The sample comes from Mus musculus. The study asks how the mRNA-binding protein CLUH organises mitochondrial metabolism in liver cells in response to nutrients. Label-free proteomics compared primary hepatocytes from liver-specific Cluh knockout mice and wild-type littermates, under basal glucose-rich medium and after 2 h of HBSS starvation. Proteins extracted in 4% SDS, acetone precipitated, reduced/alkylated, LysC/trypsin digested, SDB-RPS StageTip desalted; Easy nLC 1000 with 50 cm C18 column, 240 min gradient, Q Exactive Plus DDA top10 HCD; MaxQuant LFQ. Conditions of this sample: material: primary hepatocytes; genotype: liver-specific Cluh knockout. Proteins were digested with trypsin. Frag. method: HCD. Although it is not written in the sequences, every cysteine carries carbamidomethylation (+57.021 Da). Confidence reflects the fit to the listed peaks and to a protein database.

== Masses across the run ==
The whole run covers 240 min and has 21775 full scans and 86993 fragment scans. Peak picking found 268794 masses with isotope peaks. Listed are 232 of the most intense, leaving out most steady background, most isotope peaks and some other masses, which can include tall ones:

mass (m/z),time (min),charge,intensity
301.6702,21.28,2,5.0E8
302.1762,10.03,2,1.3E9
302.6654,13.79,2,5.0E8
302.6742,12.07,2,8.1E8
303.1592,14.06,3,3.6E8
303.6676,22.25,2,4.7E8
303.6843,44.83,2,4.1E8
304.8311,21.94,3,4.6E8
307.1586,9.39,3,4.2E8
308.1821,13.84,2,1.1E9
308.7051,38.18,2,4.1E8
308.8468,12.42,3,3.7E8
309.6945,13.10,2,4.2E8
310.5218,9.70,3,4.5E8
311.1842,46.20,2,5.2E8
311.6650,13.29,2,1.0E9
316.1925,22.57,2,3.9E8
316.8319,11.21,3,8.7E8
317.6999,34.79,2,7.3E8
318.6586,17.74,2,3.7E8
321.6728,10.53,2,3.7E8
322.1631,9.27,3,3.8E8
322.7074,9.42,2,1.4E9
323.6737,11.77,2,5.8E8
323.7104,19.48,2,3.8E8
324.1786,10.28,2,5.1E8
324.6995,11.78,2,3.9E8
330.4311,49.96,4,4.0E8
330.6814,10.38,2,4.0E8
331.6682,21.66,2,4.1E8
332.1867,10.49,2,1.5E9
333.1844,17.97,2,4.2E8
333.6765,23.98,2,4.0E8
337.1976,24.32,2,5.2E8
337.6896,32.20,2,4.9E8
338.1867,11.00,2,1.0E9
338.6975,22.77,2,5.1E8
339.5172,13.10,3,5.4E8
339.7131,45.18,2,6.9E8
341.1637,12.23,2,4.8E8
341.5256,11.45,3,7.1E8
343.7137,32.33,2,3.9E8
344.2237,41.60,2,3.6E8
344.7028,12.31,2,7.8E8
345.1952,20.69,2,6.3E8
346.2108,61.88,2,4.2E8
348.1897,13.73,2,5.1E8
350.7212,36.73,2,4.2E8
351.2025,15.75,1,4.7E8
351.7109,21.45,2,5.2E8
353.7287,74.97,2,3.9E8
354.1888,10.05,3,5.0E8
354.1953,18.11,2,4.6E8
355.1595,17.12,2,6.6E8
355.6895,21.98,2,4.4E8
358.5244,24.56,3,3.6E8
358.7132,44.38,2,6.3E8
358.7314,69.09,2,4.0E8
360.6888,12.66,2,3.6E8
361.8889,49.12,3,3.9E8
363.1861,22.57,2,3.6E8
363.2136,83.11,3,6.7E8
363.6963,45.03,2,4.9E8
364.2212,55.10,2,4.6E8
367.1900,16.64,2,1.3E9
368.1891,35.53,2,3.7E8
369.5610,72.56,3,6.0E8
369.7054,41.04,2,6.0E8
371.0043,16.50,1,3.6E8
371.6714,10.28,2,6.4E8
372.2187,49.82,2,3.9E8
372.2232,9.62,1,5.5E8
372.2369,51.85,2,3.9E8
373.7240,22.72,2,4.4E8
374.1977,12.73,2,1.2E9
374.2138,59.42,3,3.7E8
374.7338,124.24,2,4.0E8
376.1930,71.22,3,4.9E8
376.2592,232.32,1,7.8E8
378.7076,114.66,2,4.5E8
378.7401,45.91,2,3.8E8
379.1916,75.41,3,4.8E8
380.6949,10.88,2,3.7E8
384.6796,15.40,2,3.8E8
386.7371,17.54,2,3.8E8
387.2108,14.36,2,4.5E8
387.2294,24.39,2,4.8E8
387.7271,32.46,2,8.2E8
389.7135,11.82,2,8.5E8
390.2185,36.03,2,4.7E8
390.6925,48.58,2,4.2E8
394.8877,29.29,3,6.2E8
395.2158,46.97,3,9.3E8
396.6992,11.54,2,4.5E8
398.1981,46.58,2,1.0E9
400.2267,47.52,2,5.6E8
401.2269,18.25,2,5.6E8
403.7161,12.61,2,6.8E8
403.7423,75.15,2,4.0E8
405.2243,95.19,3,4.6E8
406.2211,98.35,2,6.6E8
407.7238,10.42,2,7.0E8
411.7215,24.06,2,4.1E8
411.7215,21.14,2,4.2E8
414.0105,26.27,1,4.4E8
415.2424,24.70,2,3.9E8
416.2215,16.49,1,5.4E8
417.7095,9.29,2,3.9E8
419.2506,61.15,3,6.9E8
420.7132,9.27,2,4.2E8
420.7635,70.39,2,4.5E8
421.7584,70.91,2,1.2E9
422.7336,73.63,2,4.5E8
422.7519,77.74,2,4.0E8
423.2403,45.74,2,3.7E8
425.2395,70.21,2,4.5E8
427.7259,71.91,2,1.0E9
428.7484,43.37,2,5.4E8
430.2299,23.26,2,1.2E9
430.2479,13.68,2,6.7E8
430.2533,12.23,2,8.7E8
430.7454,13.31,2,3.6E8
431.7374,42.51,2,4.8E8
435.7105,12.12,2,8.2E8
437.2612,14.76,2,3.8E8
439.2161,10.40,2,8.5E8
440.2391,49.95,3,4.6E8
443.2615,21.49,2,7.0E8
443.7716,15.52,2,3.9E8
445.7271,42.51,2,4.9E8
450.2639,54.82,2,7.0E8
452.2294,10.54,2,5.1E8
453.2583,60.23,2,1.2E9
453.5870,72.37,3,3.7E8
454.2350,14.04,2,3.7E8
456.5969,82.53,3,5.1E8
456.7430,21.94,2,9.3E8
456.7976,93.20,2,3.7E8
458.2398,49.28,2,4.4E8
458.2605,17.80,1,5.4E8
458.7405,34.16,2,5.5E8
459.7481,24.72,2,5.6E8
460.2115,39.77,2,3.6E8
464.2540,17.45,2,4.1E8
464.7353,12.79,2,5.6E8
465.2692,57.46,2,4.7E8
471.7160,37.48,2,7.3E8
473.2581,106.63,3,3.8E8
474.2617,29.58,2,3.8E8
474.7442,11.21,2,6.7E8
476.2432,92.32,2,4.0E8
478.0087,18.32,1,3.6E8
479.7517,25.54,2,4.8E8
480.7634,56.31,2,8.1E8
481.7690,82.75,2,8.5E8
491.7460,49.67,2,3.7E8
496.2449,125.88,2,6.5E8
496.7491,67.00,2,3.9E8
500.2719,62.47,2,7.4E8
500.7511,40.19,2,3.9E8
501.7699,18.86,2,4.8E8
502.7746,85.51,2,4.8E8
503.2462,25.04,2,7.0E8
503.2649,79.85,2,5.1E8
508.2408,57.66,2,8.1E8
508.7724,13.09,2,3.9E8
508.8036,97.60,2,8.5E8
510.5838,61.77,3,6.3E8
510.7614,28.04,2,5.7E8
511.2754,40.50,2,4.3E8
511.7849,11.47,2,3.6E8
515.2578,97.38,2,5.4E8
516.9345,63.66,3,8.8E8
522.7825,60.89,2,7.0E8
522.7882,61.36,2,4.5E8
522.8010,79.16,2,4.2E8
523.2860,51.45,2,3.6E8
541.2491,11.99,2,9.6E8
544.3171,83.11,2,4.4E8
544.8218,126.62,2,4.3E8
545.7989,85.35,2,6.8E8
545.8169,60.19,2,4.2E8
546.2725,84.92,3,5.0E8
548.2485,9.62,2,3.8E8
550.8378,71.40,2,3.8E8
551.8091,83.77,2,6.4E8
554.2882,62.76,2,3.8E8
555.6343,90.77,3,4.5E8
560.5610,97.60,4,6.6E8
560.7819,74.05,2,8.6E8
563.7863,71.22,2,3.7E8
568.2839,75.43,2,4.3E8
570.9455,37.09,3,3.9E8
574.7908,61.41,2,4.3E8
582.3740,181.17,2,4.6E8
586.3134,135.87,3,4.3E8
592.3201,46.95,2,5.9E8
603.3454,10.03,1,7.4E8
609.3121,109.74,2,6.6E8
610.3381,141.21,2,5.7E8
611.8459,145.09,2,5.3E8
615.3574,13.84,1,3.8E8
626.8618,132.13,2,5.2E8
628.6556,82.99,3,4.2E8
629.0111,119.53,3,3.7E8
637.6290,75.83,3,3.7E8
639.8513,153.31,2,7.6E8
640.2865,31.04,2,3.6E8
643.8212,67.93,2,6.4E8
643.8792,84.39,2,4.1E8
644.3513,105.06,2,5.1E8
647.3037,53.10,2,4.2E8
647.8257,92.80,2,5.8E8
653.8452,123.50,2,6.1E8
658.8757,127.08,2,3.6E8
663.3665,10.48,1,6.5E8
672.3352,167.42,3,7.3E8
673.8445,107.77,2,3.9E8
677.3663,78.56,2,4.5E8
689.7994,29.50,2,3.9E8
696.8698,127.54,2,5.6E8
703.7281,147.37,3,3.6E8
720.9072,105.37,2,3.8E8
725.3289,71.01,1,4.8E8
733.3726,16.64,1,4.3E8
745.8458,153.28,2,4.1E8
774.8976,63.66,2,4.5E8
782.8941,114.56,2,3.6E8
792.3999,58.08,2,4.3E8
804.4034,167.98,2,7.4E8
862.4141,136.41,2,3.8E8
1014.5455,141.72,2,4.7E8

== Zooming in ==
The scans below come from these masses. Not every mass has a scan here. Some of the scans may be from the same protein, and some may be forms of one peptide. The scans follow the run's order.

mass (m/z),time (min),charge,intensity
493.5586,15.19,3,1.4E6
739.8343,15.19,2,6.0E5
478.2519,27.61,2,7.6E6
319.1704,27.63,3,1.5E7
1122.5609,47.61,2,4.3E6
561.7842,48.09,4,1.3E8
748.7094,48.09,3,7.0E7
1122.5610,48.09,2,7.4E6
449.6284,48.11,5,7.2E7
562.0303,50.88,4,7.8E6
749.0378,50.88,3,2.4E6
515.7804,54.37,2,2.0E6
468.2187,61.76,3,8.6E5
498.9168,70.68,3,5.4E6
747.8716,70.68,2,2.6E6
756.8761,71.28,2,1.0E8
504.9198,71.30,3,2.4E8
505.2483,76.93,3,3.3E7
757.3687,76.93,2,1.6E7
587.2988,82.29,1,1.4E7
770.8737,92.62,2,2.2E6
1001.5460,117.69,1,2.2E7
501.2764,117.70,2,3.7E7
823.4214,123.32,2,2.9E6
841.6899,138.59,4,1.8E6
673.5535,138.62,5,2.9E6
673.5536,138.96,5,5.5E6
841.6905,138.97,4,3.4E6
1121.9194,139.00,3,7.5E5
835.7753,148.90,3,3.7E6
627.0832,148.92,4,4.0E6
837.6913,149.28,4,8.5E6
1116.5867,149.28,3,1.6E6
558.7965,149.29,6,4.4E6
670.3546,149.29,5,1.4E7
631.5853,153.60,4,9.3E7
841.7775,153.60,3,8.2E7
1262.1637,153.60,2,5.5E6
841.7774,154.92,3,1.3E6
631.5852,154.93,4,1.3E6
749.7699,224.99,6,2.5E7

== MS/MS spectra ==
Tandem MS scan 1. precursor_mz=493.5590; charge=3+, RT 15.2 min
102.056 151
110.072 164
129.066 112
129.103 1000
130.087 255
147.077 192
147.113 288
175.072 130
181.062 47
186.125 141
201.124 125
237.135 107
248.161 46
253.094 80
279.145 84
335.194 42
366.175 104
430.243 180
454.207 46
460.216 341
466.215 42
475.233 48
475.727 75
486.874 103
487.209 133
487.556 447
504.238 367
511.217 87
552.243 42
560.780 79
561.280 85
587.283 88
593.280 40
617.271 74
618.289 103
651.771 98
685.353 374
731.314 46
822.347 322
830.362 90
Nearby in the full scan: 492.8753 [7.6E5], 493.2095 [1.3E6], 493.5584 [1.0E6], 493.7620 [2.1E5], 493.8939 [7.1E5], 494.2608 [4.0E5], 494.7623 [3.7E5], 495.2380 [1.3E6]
Annotated peaks: 102.056 is Imm-E; 129.103 is y1-H2O; 130.087 is y1-NH3; 147.113 is y1; 248.161 is y2; 335.194 is y3; 475.727 is y9²⁺; 487.556 is parent-H2O³⁺; 504.238 is y10²⁺; 511.217 is b5-H2O; 560.780 is y11²⁺; 561.280 is y11²⁺ isotope; 593.280 is y5; 618.289 is y12²⁺; 822.347 is y8
Rank 1: QDDLGKGGN[Deamidated]EESTK (confidence 0.95)

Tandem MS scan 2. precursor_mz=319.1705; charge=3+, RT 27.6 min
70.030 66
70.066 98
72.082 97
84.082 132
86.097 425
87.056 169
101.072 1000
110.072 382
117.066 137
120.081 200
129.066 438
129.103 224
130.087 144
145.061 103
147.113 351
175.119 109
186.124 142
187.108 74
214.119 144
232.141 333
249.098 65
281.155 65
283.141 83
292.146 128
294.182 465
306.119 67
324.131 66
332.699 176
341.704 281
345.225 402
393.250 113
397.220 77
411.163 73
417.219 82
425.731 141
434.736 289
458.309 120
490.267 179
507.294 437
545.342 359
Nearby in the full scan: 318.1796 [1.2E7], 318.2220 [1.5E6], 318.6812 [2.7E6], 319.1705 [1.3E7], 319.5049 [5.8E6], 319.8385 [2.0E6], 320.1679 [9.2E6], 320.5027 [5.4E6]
Annotated peaks: 86.097 is Imm-L/I; 110.072 is Imm-H; 117.066 is a2; 145.061 is b2; 175.119 is y1; 232.141 is y2; 306.119 is internal GEH-H2O; 324.131 is internal GEH; 332.699 is y6-H2O²⁺; 341.704 is y6²⁺; 345.225 is y3; 397.220 is y7-H2O²⁺; 411.163 is b4; 425.731 is y8-H2O²⁺; 434.736 is y8²⁺; 458.309 is y4; 545.342 is y5
Rank 1: SGEHSIIGR (confidence 0.99)

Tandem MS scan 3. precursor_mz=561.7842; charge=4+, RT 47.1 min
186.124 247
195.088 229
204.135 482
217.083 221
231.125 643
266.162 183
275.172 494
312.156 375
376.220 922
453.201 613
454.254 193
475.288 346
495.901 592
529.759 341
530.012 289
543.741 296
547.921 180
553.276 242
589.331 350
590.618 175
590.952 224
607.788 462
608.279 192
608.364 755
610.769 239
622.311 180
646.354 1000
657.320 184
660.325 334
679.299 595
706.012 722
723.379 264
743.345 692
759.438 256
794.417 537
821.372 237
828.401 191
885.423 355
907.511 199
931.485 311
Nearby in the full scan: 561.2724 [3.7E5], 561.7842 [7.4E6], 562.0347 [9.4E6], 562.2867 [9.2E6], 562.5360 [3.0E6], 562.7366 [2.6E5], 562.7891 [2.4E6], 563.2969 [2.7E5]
Annotated peaks: 186.124 is y2-H2O; 195.088 is internal HG; 204.135 is y2; 266.162 is b2; 275.172 is y3; 376.220 is y4; 475.288 is y5; 495.901 is b14³⁺; 529.759 is y21⁴⁺; 530.012 is y21⁴⁺ isotope; 589.331 is y6; 590.618 is b17³⁺; 590.952 is b17³⁺ isotope; 607.788 is b11²⁺; 622.311 is y18³⁺; 646.354 is y7; 657.320 is b12²⁺; 660.325 is y20³⁺; 706.012 is y21³⁺; 743.345 is b14²⁺; 759.438 is y8; 828.401 is b16²⁺; 885.423 is b17²⁺; 931.485 is y10
Rank 1: KHGGPADEERHVGDLGNVTAGK (confidence 0.99)

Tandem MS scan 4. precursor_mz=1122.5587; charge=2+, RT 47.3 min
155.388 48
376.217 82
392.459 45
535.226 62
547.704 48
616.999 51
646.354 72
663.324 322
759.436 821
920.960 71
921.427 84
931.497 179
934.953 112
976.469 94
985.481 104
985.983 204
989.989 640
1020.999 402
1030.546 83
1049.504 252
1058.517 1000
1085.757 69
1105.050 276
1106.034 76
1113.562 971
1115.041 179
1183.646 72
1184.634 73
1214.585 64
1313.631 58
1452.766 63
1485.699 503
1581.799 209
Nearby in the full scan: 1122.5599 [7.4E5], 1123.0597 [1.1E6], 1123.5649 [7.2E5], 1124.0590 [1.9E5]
The same neutral mass as scan 3, at another charge and at about the same time. Shared peaks include scan 3's y4, y7, y8 and y10.
Annotated peaks: 376.217 is y4; 646.354 is y7; 663.324 is b7; 759.436 is y8; 931.497 is y10; 934.953 is b18²⁺; 976.469 is b19-H2O²⁺; 985.481 is b19²⁺; 985.983 is b19²⁺ isotope; 989.989 is y20²⁺; 1020.999 is b20²⁺; 1030.546 is y11; 1049.504 is b21²⁺; 1058.517 is y21²⁺; 1113.562 is parent-H2O²⁺; 1214.585 is b11; 1313.631 is b12; 1452.766 is y14; 1485.699 is b14; 1581.799 is y15
Rank 1: KHGGPADEERHVGDLGNVTAGK (confidence 0.99)

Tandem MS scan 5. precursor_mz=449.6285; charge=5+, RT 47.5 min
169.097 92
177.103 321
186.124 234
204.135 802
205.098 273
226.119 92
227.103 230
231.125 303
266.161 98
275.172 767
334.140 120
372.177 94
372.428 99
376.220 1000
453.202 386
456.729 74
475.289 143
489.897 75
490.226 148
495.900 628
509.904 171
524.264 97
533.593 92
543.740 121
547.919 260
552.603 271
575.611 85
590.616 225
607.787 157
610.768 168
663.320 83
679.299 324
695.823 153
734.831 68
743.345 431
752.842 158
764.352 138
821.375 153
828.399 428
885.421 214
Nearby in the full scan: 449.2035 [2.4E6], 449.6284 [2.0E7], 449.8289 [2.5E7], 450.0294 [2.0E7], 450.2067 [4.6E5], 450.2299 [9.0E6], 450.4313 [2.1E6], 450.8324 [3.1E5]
Same neutral mass as scan 3, at another charge and at about the same time. The peaks in common include scan 3's b14³⁺, b16²⁺, b17²⁺, b17³⁺, y2, y3, y4 and y5.
Annotated peaks: 169.097 is internal PA; 186.124 is y2-H2O; 204.135 is y2; 226.119 is internal GPA; 266.161 is b2; 275.172 is y3; 376.220 is y4; 475.289 is y5; 495.900 is b14³⁺; 533.593 is b15³⁺; 552.603 is b16³⁺; 590.616 is b17³⁺; 607.787 is b11²⁺; 663.320 is b7; 734.831 is b14-NH3²⁺; 743.345 is b14²⁺; 828.399 is b16²⁺; 885.421 is b17²⁺
Rank 1: KHGGPADEERHVGDLGNVTAGK (confidence 0.90)

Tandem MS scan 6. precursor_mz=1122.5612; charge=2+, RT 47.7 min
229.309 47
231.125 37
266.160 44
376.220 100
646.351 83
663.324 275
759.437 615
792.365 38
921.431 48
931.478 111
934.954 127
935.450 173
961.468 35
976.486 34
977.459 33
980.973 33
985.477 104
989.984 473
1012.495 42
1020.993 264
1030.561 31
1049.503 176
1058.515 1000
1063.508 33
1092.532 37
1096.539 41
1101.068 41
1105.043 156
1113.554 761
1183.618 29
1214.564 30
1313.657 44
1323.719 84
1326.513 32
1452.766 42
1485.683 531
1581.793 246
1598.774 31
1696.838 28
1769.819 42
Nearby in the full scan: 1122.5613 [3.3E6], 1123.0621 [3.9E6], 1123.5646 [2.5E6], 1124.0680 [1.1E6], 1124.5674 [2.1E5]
The same neutral mass as scan 3, in a different charge state. Recurring here: scan 3's b2, y4, y7, y8 and y10.
Annotated peaks: 266.160 is b2; 376.220 is y4; 646.351 is y7; 663.324 is b7; 759.437 is y8; 792.365 is b8; 931.478 is y10; 934.954 is b18²⁺; 935.450 is b18²⁺ isotope; 961.468 is y19²⁺; 976.486 is b19-H2O²⁺; 980.973 is y20-H2O²⁺; 985.477 is b19²⁺; 989.984 is y20²⁺; 1012.495 is b20-NH3²⁺; 1020.993 is b20²⁺; 1030.561 is y11; 1049.503 is b21²⁺; 1058.515 is y21²⁺; 1113.554 is parent-H2O²⁺; 1214.564 is b11; 1313.657 is b12; 1323.719 is y13; 1452.766 is y14; 1485.683 is b14; 1581.793 is y15; 1598.774 is b15; 1696.838 is y16; 1769.819 is b17
Rank 1: KHGGPADEERHVGDLGNVTAGK (confidence 0.99)

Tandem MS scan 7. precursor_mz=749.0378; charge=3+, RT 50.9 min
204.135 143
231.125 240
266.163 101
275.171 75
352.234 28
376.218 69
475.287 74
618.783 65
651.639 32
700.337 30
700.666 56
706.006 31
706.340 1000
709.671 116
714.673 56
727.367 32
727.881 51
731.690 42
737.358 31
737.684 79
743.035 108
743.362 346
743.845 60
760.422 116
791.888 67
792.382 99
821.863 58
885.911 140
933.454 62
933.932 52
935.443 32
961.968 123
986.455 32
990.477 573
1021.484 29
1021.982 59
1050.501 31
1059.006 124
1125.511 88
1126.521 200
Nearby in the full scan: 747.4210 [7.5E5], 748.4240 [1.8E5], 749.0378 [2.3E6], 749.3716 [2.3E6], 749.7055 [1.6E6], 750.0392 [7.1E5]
Compared with scan 6, this peptide measures about 0.98 Da heavier. The peaks in common include scan 6's b2 and y4. Moved by the same mass, divided by the ion's charge: that scan's b18²⁺ to 935.443, b20²⁺ to 1021.484, y8 to 760.422, y19²⁺ to 961.968, y20²⁺ to 990.477.
Annotated peaks: 204.135 is y2; 266.163 is b2; 275.171 is y3; 376.218 is y4; 475.287 is y5; 706.340 is y21³⁺; 727.367 is y14²⁺; 743.035 is parent-H2O³⁺; 743.362 is parent-NH3³⁺; 760.422 is y8; 791.888 is y15²⁺; 792.382 is y15²⁺ isotope; 885.911 is b17²⁺; 933.454 is y18²⁺; 935.443 is b18²⁺; 961.968 is y19²⁺; 990.477 is y20²⁺; 1021.484 is b20²⁺; 1021.982 is b20²⁺ isotope; 1050.501 is y21-NH3²⁺; 1059.006 is y21²⁺
Rank 1: KHGGPADEERHVGDLGN[Deamidated]VTAGK (confidence 0.95)

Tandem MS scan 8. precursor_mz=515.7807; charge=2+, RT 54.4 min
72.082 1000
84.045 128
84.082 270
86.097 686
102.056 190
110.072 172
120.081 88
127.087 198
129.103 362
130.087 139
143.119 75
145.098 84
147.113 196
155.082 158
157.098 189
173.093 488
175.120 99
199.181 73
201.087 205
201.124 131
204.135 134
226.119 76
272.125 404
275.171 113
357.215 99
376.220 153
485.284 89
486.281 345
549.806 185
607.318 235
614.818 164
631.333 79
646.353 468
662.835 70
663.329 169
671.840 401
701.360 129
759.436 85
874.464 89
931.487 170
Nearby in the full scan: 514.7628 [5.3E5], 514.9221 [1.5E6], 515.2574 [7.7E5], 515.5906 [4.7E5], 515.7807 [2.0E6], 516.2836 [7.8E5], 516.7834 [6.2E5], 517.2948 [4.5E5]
Compared with scan 4, the neutral mass is about 1213.56 Da lighter. Recurring here: that scan's y4, y7, y8 and y10.
Annotated peaks: 72.082 is Imm-V; 84.082 is Imm-K-NH3; 86.097 is Imm-L/I; 129.103 is a2; 130.087 is y1-NH3; 145.098 is internal TA-CO; 147.113 is y1; 155.082 is internal TA-H2O; 157.098 is b2; 173.093 is internal TA; 201.124 is internal VT; 204.135 is y2; 272.125 is b3; 275.171 is y3; 376.220 is y4; 646.353 is y7; 759.436 is y8; 874.464 is y9; 931.487 is y10
Rank 1: VGDLGNVTAGK (confidence 0.99)

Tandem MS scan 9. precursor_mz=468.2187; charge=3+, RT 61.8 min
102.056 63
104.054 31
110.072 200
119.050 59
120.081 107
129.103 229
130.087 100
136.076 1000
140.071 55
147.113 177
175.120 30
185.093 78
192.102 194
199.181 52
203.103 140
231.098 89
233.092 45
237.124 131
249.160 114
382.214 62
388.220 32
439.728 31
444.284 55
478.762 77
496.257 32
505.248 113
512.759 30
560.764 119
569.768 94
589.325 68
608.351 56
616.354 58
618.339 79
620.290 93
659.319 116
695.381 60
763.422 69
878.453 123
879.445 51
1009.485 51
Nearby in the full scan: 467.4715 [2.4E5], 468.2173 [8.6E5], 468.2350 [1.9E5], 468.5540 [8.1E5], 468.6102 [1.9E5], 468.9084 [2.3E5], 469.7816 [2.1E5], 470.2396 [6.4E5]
Annotated peaks: 102.056 is Imm-E; 104.054 is Imm-M; 120.081 is Imm-F; 129.103 is y1-H2O; 130.087 is y1-NH3; 136.076 is Imm-Y; 147.113 is y1; 203.103 is internal TE-CO; 231.098 is internal TE; 237.124 is a2; 382.214 is y7²⁺; 439.728 is y8²⁺; 505.248 is y9²⁺; 560.764 is y10-H2O²⁺; 569.768 is y10²⁺; 616.354 is y6; 620.290 is y11²⁺; 763.422 is y7; 878.453 is y8; 1009.485 is y9
Rank 1: YTEMDFARAGNK (confidence 0.99)

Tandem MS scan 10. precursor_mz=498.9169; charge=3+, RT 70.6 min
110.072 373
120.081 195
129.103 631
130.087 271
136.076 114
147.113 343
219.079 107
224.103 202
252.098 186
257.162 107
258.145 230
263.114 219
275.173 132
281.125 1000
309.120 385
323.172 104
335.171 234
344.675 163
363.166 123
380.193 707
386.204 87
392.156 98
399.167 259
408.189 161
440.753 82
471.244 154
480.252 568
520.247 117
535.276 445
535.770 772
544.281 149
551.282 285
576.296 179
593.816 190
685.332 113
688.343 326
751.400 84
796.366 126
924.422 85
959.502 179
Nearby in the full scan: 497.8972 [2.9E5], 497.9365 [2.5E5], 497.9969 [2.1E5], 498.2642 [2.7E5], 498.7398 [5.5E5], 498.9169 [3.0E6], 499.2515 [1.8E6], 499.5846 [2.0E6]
Annotated peaks: 110.072 is Imm-H; 120.081 is Imm-F; 129.103 is y1-H2O; 130.087 is y1-NH3; 147.113 is y1; 252.098 is internal D[Dehydrated]GP; 257.162 is y2-H2O; 258.145 is y2-NH3; 275.173 is y2; 281.125 is a4; 309.120 is b4; 344.675 is y5²⁺; 380.193 is a5; 386.204 is y3-H2O; 408.189 is b5; 471.244 is y8-H2O²⁺; 480.252 is y8²⁺; 535.276 is y9-H2O²⁺; 535.770 is y9-NH3²⁺; 544.281 is y9²⁺; 551.282 is y4; 593.816 is y10²⁺; 688.343 is y5; 959.502 is y8
Rank 1: GD[Dehydrated]GPVQGTIHFEQK (confidence 0.85)

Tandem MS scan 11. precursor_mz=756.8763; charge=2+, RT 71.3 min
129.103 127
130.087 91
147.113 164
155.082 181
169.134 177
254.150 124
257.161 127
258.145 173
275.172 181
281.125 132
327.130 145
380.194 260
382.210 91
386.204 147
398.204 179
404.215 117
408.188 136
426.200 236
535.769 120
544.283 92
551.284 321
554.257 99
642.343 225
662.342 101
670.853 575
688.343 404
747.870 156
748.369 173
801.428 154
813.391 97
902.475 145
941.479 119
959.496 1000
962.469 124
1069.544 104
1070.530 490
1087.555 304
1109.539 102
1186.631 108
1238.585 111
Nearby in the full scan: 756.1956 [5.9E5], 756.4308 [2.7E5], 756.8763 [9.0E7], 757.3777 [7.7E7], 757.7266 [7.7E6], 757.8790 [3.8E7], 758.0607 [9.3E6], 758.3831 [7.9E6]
Against scan 10, the neutral mass is about 18.01 Da heavier. The peaks in common include that scan's y1, y2, y4, y5, y8 and y9²⁺. Moved by the same mass: scan 10's b4 to 327.130, b5 to 426.200.
Annotated peaks: 129.103 is y1-H2O; 130.087 is y1-NH3; 147.113 is y1; 155.082 is internal GP; 254.150 is internal GPV; 257.161 is y2-H2O; 258.145 is y2-NH3; 275.172 is y2; 327.130 is b4; 382.210 is internal GPVQ; 386.204 is y3-H2O; 398.204 is a5; 404.215 is y3; 408.188 is b5-H2O; 426.200 is b5; 535.769 is y9-NH3²⁺; 544.283 is y9²⁺; 551.284 is y4; 554.257 is b6; 642.343 is y11²⁺; 662.342 is y12-NH3²⁺; 670.853 is y12²⁺; 688.343 is y5; 747.870 is parent-H2O²⁺; 748.369 is parent-NH3²⁺; 801.428 is y6; 902.475 is y7; 941.479 is y8-H2O; 959.496 is y8; 962.469 is b10; 1069.544 is y9-H2O; 1070.530 is y9-NH3; 1087.555 is y9; 1109.539 is b11; 1186.631 is y10; 1238.585 is b12
Rank 1: GDGPVQGTIHFEQK (confidence 0.99)

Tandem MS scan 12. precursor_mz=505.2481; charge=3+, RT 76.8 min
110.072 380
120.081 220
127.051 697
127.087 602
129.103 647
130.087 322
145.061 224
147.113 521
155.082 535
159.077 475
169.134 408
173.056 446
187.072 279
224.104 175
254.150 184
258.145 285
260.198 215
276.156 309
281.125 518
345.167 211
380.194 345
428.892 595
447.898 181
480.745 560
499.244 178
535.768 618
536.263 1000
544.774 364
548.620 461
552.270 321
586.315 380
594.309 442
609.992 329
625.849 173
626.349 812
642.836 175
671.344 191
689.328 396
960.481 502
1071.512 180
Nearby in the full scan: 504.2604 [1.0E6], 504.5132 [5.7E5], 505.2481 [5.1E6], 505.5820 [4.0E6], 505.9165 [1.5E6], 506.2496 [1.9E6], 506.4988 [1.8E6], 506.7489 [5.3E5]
Against scan 11, this peptide measures about 0.98 Da heavier. Shared peaks include scan 11's y1. Moved by the same mass, divided by the ion's charge: scan 11's y2 to 276.156, y4 to 552.270, y5 to 689.328, y8 to 960.481, y9²⁺ to 544.774.
Annotated peaks: 110.072 is Imm-H; 120.081 is Imm-F; 127.087 is internal GP-CO; 129.103 is y1-H2O; 130.087 is y1-NH3; 145.061 is a2; 147.113 is y1; 155.082 is internal GP; 159.077 is internal GT; 173.056 is b2; 254.150 is internal GPV; 258.145 is y2-H2O; 276.156 is y2; 345.167 is y5²⁺; 428.892 is y11³⁺; 447.898 is y12³⁺; 480.745 is y8²⁺; 499.244 is parent-H2O³⁺; 535.768 is y9-H2O²⁺; 536.263 is y9-NH3²⁺; 544.774 is y9²⁺; 552.270 is y4; 594.309 is y10²⁺; 642.836 is y11²⁺; 671.344 is y12²⁺; 689.328 is y5; 960.481 is y8; 1071.512 is y9-NH3
Rank 1: GDGPVQGTIHFEQ[Deamidated]K (confidence 0.99)

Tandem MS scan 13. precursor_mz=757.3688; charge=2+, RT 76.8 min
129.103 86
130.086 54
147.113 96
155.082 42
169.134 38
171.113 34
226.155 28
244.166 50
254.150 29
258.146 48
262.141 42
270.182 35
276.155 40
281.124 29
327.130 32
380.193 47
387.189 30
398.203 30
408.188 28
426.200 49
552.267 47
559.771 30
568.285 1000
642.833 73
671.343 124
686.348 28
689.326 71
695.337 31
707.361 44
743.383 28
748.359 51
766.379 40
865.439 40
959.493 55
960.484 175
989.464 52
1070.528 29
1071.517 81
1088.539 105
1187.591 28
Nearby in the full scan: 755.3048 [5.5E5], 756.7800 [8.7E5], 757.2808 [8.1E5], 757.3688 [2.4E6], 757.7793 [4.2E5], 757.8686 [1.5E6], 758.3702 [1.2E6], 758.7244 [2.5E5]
Same neutral mass as scan 12, at another charge and at about the same time. Shared peaks include that scan's y1, y2, y4, y5, y8, y11²⁺ and y12²⁺.
Annotated peaks: 129.103 is y1-H2O; 130.086 is y1-NH3; 147.113 is y1; 254.150 is internal GPV; 258.146 is y2-H2O; 276.155 is y2; 327.130 is b4; 387.189 is y3-H2O; 398.203 is a5; 408.188 is b5-H2O; 426.200 is b5; 552.267 is y4; 642.833 is y11²⁺; 671.343 is y12²⁺; 689.326 is y5; 748.359 is parent-H2O²⁺; 960.484 is y8; 1070.528 is y9-H2O; 1071.517 is y9-NH3; 1088.539 is y9
Rank 1: GDGPVQGTIHFEQ[Deamidated]K (confidence 0.99)

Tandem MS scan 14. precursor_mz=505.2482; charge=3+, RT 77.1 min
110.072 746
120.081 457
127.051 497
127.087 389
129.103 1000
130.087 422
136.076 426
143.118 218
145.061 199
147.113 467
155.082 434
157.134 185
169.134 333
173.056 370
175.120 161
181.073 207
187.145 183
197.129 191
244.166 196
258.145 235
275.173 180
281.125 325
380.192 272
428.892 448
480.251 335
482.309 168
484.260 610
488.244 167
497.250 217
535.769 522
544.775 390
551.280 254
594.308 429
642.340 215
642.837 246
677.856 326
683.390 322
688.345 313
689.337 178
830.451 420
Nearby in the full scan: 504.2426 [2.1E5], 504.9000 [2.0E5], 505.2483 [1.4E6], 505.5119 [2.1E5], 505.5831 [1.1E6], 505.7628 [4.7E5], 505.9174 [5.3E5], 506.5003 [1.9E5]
Same precursor as scan 12 and at about the same time. A modification may sit on another residue here, which would move the fragments between the two sites. The peaks in common include scan 12's b2, y1, y9²⁺, y10²⁺, y11²⁺ and y11³⁺.
Annotated peaks: 110.072 is Imm-H; 120.081 is Imm-F; 127.087 is internal GP-CO; 129.103 is y1-H2O; 130.087 is y1-NH3; 145.061 is a2; 147.113 is y1; 155.082 is internal GP; 169.134 is internal PV-CO; 173.056 is b2; 197.129 is internal PV; 258.145 is y2-NH3; 275.173 is y2; 428.892 is y11³⁺; 480.251 is y8²⁺; 535.769 is y9-H2O²⁺; 544.775 is y9²⁺; 551.280 is y4; 594.308 is y10²⁺; 642.837 is y11²⁺; 688.345 is y5
Rank 1: GDGPVQ[Deamidated]GTIHFEQK (confidence 0.98)

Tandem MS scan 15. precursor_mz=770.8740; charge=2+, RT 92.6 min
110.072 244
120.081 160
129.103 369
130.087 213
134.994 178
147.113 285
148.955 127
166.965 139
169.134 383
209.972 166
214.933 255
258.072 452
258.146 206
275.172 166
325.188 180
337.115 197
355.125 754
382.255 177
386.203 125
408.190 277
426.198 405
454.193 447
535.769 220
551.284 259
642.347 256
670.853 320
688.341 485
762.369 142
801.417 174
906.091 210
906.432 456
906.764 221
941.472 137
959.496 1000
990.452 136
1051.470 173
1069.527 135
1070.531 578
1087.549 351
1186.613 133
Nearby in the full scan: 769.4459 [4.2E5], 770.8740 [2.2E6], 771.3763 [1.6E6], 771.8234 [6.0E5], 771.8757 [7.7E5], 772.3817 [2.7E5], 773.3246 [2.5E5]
Against scan 11, this peptide measures about 28.00 Da heavier. The peaks in common include scan 11's y4, y5, y6, y8, y9, y10, y11²⁺ and y12²⁺. Shifted by that mass: scan 11's b4 to 355.125, b5 to 454.193, b10 to 990.452.
Annotated peaks: 110.072 is Imm-H; 120.081 is Imm-F; 129.103 is y1-H2O; 130.087 is y1-NH3; 147.113 is y1; 258.072 is b3; 258.146 is y2-NH3; 275.172 is y2; 325.188 is internal PVQ; 337.115 is b4-H2O; 355.125 is b4; 386.203 is y3-H2O; 426.198 is a5; 454.193 is b5; 535.769 is y9-NH3²⁺; 551.284 is y4; 642.347 is y11²⁺; 670.853 is y12²⁺; 688.341 is y5; 762.369 is parent-NH3²⁺; 801.417 is y6; 941.472 is y8-H2O; 959.496 is y8; 990.452 is b10; 1070.531 is y9-NH3; 1087.549 is y9; 1186.613 is y10
Rank 1: [Formyl]-GDGPVQGTIHFEQK (confidence 0.90)

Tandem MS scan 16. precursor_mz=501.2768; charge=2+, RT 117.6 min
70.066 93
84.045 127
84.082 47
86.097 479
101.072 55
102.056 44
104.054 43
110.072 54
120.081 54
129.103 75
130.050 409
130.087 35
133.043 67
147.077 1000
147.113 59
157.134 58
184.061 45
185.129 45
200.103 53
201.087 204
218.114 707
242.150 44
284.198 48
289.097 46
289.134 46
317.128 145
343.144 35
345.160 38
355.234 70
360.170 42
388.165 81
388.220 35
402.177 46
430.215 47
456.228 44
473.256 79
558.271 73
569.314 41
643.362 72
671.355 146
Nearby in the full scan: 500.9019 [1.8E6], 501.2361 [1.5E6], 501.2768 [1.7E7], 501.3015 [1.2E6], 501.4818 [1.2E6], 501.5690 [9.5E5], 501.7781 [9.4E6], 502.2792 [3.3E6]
Annotated peaks: 84.045 is Imm-Q-NH3; 86.097 is Imm-L/I; 101.072 is Imm-Q; 130.050 is y1-NH3; 133.043 is Imm-C(cam); 147.077 is y1; 157.134 is a2; 185.129 is b2; 200.103 is y2-H2O; 201.087 is y2-NH3; 218.114 is y2; 242.150 is internal GIA; 284.198 is internal IGI; 289.097 is internal ACG; 317.128 is internal CGV; 345.160 is b3; 355.234 is internal IGIA; 388.165 is internal ACGV; 388.220 is y4; 402.177 is b4; 430.215 is internal CGVI; 643.362 is a7; 671.355 is b7
Rank 1: LACGVIGIAQ (confidence 0.90)

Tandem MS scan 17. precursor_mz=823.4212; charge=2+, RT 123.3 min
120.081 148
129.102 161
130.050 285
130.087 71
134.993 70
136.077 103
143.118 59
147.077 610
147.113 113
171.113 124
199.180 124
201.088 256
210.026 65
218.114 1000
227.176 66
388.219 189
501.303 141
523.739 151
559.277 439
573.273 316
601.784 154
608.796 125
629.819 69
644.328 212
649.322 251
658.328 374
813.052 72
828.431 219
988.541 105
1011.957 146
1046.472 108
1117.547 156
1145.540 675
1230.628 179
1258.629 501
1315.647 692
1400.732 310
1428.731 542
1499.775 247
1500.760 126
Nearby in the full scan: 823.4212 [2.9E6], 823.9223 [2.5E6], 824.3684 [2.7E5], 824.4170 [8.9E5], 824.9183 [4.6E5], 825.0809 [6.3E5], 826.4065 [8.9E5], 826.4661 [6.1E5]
Annotated peaks: 130.050 is y1-NH3; 143.118 is internal IG-CO; 147.077 is y1; 171.113 is internal IG; 201.088 is y2-NH3; 218.114 is y2; 388.219 is y4; 501.303 is y5; 523.739 is b11²⁺; 573.273 is b12²⁺; 629.819 is b13²⁺; 649.322 is b14-H2O²⁺; 658.328 is b14²⁺; 1046.472 is b11; 1117.547 is a12; 1145.540 is b12; 1230.628 is a13; 1258.629 is b13; 1315.647 is b14; 1400.732 is a15; 1428.731 is b15; 1499.775 is b16
Rank 1: TGN[Deamidated]AGSRLACGVIGIAQ (confidence 0.40)

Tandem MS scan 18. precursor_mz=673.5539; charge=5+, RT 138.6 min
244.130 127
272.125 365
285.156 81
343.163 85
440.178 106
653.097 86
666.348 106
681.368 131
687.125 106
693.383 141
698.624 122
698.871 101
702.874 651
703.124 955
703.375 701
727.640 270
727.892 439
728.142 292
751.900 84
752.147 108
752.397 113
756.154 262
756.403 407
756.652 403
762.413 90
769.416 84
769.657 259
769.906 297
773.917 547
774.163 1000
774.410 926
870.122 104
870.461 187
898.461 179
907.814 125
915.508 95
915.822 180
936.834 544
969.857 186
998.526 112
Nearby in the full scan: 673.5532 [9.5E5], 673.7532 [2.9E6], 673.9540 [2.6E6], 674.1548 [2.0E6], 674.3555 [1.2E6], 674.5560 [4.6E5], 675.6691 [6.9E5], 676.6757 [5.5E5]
Annotated peaks: 244.130 is a3; 272.125 is b3; 285.156 is internal VAN; 343.163 is b4; 440.178 is b5-NH3; 693.383 is y12²⁺; 756.403 is b8; 870.122 is y23³⁺; 870.461 is y23³⁺ isotope; 898.461 is y16²⁺; 907.814 is y24³⁺; 936.834 is y25³⁺; 969.857 is y26³⁺; 998.526 is y18²⁺
Rank 1: DGVANVSIEDRVISLSGEHSIIGRTM[Oxidation]VVHEK (confidence 0.90)

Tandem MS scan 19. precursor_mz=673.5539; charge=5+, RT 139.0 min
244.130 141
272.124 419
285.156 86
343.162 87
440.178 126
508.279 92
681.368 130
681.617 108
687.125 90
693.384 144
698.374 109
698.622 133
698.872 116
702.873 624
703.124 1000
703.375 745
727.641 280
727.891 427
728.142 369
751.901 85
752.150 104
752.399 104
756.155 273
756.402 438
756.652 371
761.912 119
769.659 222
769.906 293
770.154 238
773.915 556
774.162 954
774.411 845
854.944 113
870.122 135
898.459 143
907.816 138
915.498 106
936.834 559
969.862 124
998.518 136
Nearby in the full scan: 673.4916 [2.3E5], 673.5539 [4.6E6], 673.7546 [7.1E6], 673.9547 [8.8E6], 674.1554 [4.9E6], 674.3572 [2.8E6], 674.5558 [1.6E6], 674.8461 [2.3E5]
The same precursor as scan 18 and at about the same time. Recurring here: scan 18's b4, y12²⁺, y16²⁺, y18²⁺, y23³⁺, y24³⁺, y25³⁺ and y26³⁺.
Annotated peaks: 244.130 is a3; 272.124 is b3; 285.156 is internal VAN; 343.162 is b4; 440.178 is b5-NH3; 693.384 is y12²⁺; 761.912 is y13²⁺; 854.944 is y15²⁺; 870.122 is y23³⁺; 898.459 is y16²⁺; 907.816 is y24³⁺; 936.834 is y25³⁺; 969.862 is y26³⁺; 998.518 is y18²⁺
Rank 1: DGVANVSIEDRVISLSGEHSIIGRTM[Oxidation]VVHEK (confidence 0.90)

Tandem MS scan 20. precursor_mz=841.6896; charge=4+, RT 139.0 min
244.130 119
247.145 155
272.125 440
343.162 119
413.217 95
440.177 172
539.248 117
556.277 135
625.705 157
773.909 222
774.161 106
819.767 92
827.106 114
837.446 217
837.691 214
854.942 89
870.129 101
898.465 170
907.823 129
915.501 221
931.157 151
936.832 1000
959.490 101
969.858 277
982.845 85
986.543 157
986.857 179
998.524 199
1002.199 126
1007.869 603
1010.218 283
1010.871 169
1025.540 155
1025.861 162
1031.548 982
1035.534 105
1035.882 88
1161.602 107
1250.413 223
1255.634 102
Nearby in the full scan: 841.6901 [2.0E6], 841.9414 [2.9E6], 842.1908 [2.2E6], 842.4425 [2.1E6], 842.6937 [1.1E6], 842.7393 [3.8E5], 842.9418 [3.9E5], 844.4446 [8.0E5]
The same neutral mass as scan 18, at another charge and at about the same time. Shared peaks include that scan's b3, b4, y16²⁺, y18²⁺, y23³⁺, y24³⁺, y25³⁺ and y26³⁺.
Annotated peaks: 244.130 is a3; 272.125 is b3; 343.162 is b4; 413.217 is y3; 440.177 is b5-NH3; 539.248 is b6-NH3; 556.277 is b6; 773.909 is y28⁴⁺; 774.161 is y28⁴⁺ isotope; 827.106 is y22³⁺; 837.446 is parent-NH3⁴⁺; 837.691 is parent-NH3⁴⁺ isotope; 854.942 is y15²⁺; 870.129 is y23³⁺; 898.465 is y16²⁺; 907.823 is y24³⁺; 936.832 is y25³⁺; 969.858 is y26³⁺; 998.524 is y18²⁺; 1007.869 is y27³⁺; 1031.548 is y28³⁺; 1255.634 is b12
Rank 1: DGVANVSIEDRVISLSGEHSIIGRTM[Oxidation]VVHEK (confidence 0.90)

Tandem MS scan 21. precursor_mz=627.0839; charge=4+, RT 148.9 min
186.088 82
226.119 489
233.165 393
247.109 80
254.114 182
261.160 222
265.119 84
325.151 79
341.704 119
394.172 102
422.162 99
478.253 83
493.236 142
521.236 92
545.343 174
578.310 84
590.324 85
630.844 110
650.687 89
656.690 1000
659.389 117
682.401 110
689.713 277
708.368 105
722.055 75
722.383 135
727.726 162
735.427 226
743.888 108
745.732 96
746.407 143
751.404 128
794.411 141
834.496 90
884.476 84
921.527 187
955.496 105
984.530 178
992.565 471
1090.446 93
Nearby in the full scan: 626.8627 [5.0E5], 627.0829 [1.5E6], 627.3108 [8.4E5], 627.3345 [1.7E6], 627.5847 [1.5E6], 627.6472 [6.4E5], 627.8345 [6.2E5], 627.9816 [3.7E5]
Annotated peaks: 186.088 is internal AN; 226.119 is a3; 254.114 is b3; 325.151 is b4; 341.704 is y6²⁺; 478.253 is y9²⁺; 521.236 is b6-NH3; 545.343 is y5; 578.310 is y11²⁺; 656.690 is y18³⁺; 682.401 is y6; 689.713 is y19³⁺; 727.726 is y20³⁺; 751.404 is y21³⁺; 794.411 is y7-NH3; 884.476 is y16²⁺; 955.496 is y9; 984.530 is y18²⁺
Rank 1: D[Dehydrated]GVANVSIEDRVISLSGEHSIIGR (confidence 0.40)

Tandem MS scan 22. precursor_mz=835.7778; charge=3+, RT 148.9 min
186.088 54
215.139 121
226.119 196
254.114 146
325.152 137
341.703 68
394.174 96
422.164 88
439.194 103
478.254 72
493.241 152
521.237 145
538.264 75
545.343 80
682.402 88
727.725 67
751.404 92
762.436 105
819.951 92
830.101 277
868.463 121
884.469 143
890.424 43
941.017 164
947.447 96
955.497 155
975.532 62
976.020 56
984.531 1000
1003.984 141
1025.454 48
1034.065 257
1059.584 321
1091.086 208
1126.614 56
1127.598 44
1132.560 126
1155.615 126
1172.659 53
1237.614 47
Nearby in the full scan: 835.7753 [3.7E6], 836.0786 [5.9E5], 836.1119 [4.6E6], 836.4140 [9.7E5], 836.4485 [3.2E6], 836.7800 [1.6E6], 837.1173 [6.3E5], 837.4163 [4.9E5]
Annotated peaks: 186.088 is internal AN; 226.119 is a3; 254.114 is b3; 325.152 is b4; 341.703 is y6²⁺; 422.164 is b5-NH3; 439.194 is b5; 478.254 is y9²⁺; 521.237 is b6-NH3; 538.264 is b6; 545.343 is y5; 682.402 is y6; 751.404 is y21³⁺; 762.436 is y14²⁺; 819.951 is y15²⁺; 830.101 is parent-NH3³⁺; 868.463 is y8; 884.469 is y16²⁺; 941.017 is y17²⁺; 955.497 is y9; 975.532 is y18-H2O²⁺; 976.020 is y18-NH3²⁺; 984.531 is y18²⁺; 1034.065 is y19²⁺; 1091.086 is y20²⁺; 1126.614 is y21²⁺; 1155.615 is y11; 1237.614 is b12
Rank 1: D[Dehydrated]GVANVSIEDRVISLSGEHSIIGR (confidence 0.85)

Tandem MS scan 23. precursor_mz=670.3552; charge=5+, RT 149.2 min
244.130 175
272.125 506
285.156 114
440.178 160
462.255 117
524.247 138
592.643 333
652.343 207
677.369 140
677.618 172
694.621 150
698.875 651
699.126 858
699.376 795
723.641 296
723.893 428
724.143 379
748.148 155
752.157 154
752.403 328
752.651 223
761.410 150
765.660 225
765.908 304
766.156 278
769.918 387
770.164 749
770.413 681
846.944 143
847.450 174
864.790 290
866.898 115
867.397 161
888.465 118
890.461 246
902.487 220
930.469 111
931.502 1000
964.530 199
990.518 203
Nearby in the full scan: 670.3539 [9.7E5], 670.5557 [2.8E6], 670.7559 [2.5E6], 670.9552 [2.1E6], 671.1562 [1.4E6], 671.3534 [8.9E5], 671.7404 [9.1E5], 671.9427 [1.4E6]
Against scan 20, the neutral mass is about 15.99 Da lighter. The peaks in common include scan 20's b3. Shifted by that mass, divided by the ion's charge: scan 20's y15²⁺ to 846.944, y16²⁺ to 890.461, y18²⁺ to 990.518, y23³⁺ to 864.790, y24³⁺ to 902.487.
Annotated peaks: 244.130 is a3; 272.125 is b3; 285.156 is internal VAN; 440.178 is b5-NH3; 846.944 is y15²⁺; 847.450 is y15²⁺ isotope; 864.790 is y23³⁺; 890.461 is y16²⁺; 902.487 is y24³⁺; 931.502 is y25³⁺; 964.530 is y26³⁺; 990.518 is y18²⁺
Rank 1: DGVANVSIEDRVISLSGEHSIIGRTMVVHEK (confidence 0.90)

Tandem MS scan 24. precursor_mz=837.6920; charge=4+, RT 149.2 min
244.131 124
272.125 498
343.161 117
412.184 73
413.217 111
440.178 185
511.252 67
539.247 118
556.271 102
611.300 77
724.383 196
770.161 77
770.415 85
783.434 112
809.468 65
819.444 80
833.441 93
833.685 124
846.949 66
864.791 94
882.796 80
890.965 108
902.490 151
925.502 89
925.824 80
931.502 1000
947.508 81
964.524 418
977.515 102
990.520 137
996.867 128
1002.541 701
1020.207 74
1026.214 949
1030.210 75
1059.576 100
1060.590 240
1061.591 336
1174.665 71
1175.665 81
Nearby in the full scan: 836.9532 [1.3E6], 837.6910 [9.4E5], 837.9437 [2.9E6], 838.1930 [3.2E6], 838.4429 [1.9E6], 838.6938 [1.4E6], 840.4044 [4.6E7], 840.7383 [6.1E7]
The same neutral mass as scan 23, in a different charge state and at about the same time. Recurring here: that scan's b3, y15²⁺, y18²⁺, y23³⁺, y24³⁺, y25³⁺ and y26³⁺.
Annotated peaks: 244.131 is a3; 272.125 is b3; 343.161 is b4; 413.217 is y3; 440.178 is b5-NH3; 539.247 is b6-NH3; 556.271 is b6; 724.383 is y6-H2O; 783.434 is y21³⁺; 819.444 is b16-H2O²⁺; 833.441 is parent-NH3⁴⁺; 833.685 is parent-NH3⁴⁺ isotope; 846.949 is y15²⁺; 864.791 is y23³⁺; 902.490 is y24³⁺; 931.502 is y25³⁺; 964.524 is y26³⁺; 990.520 is y18²⁺; 1002.541 is y27³⁺; 1026.214 is y28³⁺; 1174.665 is y21²⁺
Rank 1: DGVANVSIEDRVISLSGEHSIIGRTMVVHEK (confidence 0.90)

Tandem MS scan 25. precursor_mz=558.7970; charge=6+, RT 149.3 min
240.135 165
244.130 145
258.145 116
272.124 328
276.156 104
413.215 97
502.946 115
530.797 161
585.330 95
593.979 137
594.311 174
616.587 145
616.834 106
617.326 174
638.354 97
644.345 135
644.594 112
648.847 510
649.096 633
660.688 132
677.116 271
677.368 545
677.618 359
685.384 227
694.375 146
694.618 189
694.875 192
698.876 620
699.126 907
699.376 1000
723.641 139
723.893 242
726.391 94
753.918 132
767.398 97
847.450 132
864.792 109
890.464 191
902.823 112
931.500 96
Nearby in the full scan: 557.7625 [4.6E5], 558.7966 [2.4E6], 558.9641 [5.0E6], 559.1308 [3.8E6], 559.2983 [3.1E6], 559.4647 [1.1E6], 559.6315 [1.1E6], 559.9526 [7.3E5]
The same neutral mass as scan 24, at another charge and at about the same time. Shared peaks include that scan's b3, y3, y23³⁺ and y25³⁺.
Annotated peaks: 244.130 is a3; 258.145 is y2-H2O; 272.124 is b3; 276.156 is y2; 413.215 is y3; 502.946 is y13³⁺; 585.330 is y10²⁺; 593.979 is y16³⁺; 594.311 is y16³⁺ isotope; 660.688 is y18³⁺; 685.384 is y12²⁺; 753.918 is y13²⁺; 864.792 is y23³⁺; 890.464 is y16²⁺; 931.500 is y25³⁺
Rank 1: DGVANVSIEDRVISLSGEHSIIGRTMVVHEK (confidence 0.90)

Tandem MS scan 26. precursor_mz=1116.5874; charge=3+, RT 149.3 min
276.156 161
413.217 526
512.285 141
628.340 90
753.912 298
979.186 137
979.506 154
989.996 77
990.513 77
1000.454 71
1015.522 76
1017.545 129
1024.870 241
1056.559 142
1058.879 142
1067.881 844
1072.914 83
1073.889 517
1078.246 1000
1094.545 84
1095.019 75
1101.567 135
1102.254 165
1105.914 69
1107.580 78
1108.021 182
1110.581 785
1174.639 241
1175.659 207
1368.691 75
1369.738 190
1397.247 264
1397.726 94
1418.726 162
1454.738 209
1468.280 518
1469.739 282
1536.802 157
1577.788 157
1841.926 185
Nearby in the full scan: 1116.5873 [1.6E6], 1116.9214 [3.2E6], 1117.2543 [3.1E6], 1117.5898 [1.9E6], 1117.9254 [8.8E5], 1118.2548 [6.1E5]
Same neutral mass as scan 24, at another charge and at about the same time. Shared peaks include scan 24's y3, y18²⁺ and y21²⁺.
Annotated peaks: 276.156 is y2; 413.217 is y3; 512.285 is y4; 753.912 is y13²⁺; 989.996 is b19²⁺; 990.513 is y18²⁺; 1000.454 is b10; 1056.559 is y9; 1078.246 is y30³⁺; 1110.581 is parent-H2O³⁺; 1174.639 is y21²⁺; 1368.691 is b13; 1369.738 is y12; 1418.726 is b27²⁺; 1468.280 is b28²⁺; 1536.802 is b29²⁺; 1841.926 is b18
Rank 1: DGVANVSIEDRVISLSGEHSIIGRTMVVHEK (confidence 0.90)

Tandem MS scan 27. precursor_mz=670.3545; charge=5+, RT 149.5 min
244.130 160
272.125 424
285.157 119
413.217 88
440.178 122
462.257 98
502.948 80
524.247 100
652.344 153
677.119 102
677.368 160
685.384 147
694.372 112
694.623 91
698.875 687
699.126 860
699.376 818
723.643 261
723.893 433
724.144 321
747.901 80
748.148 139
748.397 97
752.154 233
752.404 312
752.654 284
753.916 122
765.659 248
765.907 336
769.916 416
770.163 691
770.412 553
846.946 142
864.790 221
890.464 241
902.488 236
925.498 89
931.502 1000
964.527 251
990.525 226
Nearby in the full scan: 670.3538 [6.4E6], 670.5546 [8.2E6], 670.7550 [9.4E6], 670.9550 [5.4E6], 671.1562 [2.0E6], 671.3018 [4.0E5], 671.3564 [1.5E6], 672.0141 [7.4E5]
The same neutral mass as scan 25, in a different charge state and at about the same time. Recurring here: that scan's b3, y3, y12²⁺, y13²⁺, y13³⁺, y16²⁺, y23³⁺ and y25³⁺.
Annotated peaks: 244.130 is a3; 272.125 is b3; 285.157 is internal VAN; 413.217 is y3; 440.178 is b5-NH3; 502.948 is y13³⁺; 685.384 is y12²⁺; 753.916 is y13²⁺; 846.946 is y15²⁺; 864.790 is y23³⁺; 890.464 is y16²⁺; 902.488 is y24³⁺; 931.502 is y25³⁺; 964.527 is y26³⁺; 990.525 is y18²⁺
Rank 1: DGVANVSIEDRVISLSGEHSIIGRTMVVHEK (confidence 0.90)

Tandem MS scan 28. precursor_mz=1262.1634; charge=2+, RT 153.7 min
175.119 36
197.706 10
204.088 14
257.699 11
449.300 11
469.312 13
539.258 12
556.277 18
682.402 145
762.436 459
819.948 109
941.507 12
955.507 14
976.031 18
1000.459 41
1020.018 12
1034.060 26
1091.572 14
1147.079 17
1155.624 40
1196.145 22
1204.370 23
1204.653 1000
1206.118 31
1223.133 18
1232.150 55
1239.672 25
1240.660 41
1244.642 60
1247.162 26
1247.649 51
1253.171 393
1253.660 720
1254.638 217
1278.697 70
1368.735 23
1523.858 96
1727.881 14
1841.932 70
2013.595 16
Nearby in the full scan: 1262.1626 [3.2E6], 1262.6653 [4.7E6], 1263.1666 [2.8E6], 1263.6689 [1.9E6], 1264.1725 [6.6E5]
Compared with scan 22, this peptide measures about 18.00 Da heavier. The peaks in common include scan 22's y6, y9, y11, y14²⁺, y15²⁺ and y19²⁺. Shifted by that mass: that scan's b6 to 556.277.
Annotated peaks: 175.119 is y1; 556.277 is b6; 682.402 is y6; 762.436 is y14²⁺; 819.948 is y15²⁺; 955.507 is y9; 976.031 is y18-NH3²⁺; 1000.459 is b10; 1034.060 is y19²⁺; 1155.624 is y11; 1196.145 is y23-NH3²⁺; 1204.653 is y23²⁺; 1253.171 is parent-H2O²⁺; 1253.660 is parent-NH3²⁺; 1368.735 is b13; 1523.858 is y14; 1841.932 is b18
Rank 1: DGVANVSIEDRVISLSGEHSIIGR (confidence 0.90)

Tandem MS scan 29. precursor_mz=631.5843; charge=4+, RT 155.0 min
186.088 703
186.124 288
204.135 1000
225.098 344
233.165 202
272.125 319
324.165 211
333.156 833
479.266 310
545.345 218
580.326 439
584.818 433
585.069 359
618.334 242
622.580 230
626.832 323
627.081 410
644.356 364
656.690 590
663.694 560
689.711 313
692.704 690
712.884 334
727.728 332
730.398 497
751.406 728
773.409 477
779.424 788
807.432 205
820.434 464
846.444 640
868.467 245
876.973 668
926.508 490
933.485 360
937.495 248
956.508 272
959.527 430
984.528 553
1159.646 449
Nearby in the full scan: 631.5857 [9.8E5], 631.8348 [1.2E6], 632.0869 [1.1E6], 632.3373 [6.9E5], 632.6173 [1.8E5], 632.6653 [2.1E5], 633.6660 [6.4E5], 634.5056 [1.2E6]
Compared with scan 22, the neutral mass is about 18.00 Da heavier. Recurring here: that scan's y5, y8, y18²⁺ and y21³⁺.
Annotated peaks: 272.125 is b3; 545.345 is y5; 627.081 is parent-H2O⁴⁺; 656.690 is y18³⁺; 689.711 is y19³⁺; 727.728 is y20³⁺; 751.406 is y21³⁺; 868.467 is y8; 937.495 is y9-H2O; 984.528 is y18²⁺
Rank 1: DGVANVSIEDRVISLSGEHSIIGR (confidence 0.90)

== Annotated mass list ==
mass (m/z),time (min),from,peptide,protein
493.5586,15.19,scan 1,QDDLGKGGN[Deamidated]EESTK,Sod1
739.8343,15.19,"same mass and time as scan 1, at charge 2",QDDLGKGGN[Deamidated]EESTK,Sod1
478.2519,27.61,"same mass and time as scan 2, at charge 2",SGEHSIIGR,Sod1
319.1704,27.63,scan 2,SGEHSIIGR,Sod1
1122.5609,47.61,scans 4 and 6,KHGGPADEERHVGDLGNVTAGK,Sod1
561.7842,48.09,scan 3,KHGGPADEERHVGDLGNVTAGK,Sod1
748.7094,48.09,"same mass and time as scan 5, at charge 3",KHGGPADEERHVGDLGNVTAGK,Sod1
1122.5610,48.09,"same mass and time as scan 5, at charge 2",KHGGPADEERHVGDLGNVTAGK,Sod1
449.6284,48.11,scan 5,KHGGPADEERHVGDLGNVTAGK,Sod1
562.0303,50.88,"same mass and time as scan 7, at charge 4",KHGGPADEERHVGDLGN[Deamidated]VTAGK,Sod1
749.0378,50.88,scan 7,KHGGPADEERHVGDLGN[Deamidated]VTAGK,Sod1
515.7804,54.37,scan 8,VGDLGNVTAGK,Sod1
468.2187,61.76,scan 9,YTEMDFARAGNK,Mrto4
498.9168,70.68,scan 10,GD[Dehydrated]GPVQGTIHFEQK,Sod1
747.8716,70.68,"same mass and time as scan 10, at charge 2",GD[Dehydrated]GPVQGTIHFEQK,Sod1
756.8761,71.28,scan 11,GDGPVQGTIHFEQK,Sod1
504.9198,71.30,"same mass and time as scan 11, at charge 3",GDGPVQGTIHFEQK,Sod1
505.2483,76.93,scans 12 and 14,GDGPVQGTIHFEQ[Deamidated]K,Sod1
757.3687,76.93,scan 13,GDGPVQGTIHFEQ[Deamidated]K,Sod1
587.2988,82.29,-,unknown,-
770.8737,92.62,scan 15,[Formyl]-GDGPVQGTIHFEQK,Sod1
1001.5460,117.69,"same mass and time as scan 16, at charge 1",LACGVIGIAQ,Sod1
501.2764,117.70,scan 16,LACGVIGIAQ,Sod1
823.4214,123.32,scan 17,TGN[Deamidated]AGSRLACGVIGIAQ (only a guess),"Sod1, if the peptide is right"
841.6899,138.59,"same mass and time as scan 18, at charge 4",DGVANVSIEDRVISLSGEHSIIGRTM[Oxidation]VVHEK,Sod1
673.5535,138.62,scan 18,DGVANVSIEDRVISLSGEHSIIGRTM[Oxidation]VVHEK,Sod1
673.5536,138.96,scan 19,DGVANVSIEDRVISLSGEHSIIGRTM[Oxidation]VVHEK,Sod1
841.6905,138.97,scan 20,DGVANVSIEDRVISLSGEHSIIGRTM[Oxidation]VVHEK,Sod1
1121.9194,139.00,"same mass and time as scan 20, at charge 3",DGVANVSIEDRVISLSGEHSIIGRTM[Oxidation]VVHEK,Sod1
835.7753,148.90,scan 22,D[Dehydrated]GVANVSIEDRVISLSGEHSIIGR,Sod1
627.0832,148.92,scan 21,D[Dehydrated]GVANVSIEDRVISLSGEHSIIGR (only a guess),"Sod1, if the peptide is right"
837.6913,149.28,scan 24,DGVANVSIEDRVISLSGEHSIIGRTMVVHEK,Sod1
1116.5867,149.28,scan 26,DGVANVSIEDRVISLSGEHSIIGRTMVVHEK,Sod1
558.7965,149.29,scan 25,DGVANVSIEDRVISLSGEHSIIGRTMVVHEK,Sod1
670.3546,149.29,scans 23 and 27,DGVANVSIEDRVISLSGEHSIIGRTMVVHEK,Sod1
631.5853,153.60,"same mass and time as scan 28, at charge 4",DGVANVSIEDRVISLSGEHSIIGR,Sod1
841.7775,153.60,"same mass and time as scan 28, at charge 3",DGVANVSIEDRVISLSGEHSIIGR,Sod1
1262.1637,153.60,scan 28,DGVANVSIEDRVISLSGEHSIIGR,Sod1
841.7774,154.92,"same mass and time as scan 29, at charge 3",DGVANVSIEDRVISLSGEHSIIGR,Sod1
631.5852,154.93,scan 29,DGVANVSIEDRVISLSGEHSIIGR,Sod1
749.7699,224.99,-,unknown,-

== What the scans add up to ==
- Scans 1, 2, 3, 4, 5, 6, 7, 8, 10, 11, 12, 13, 14, 15, 16, 18, 19, 20, 22, 23, 24, 25, 26, 27, 28 and 29: 8 peptides of Superoxide dismutase [Cu-Zn] (Sod1, P08228). These scans cover residues 11-24, 71-137 and 145-154 of its 154 residues. Scans 17 and 21 may belong here too.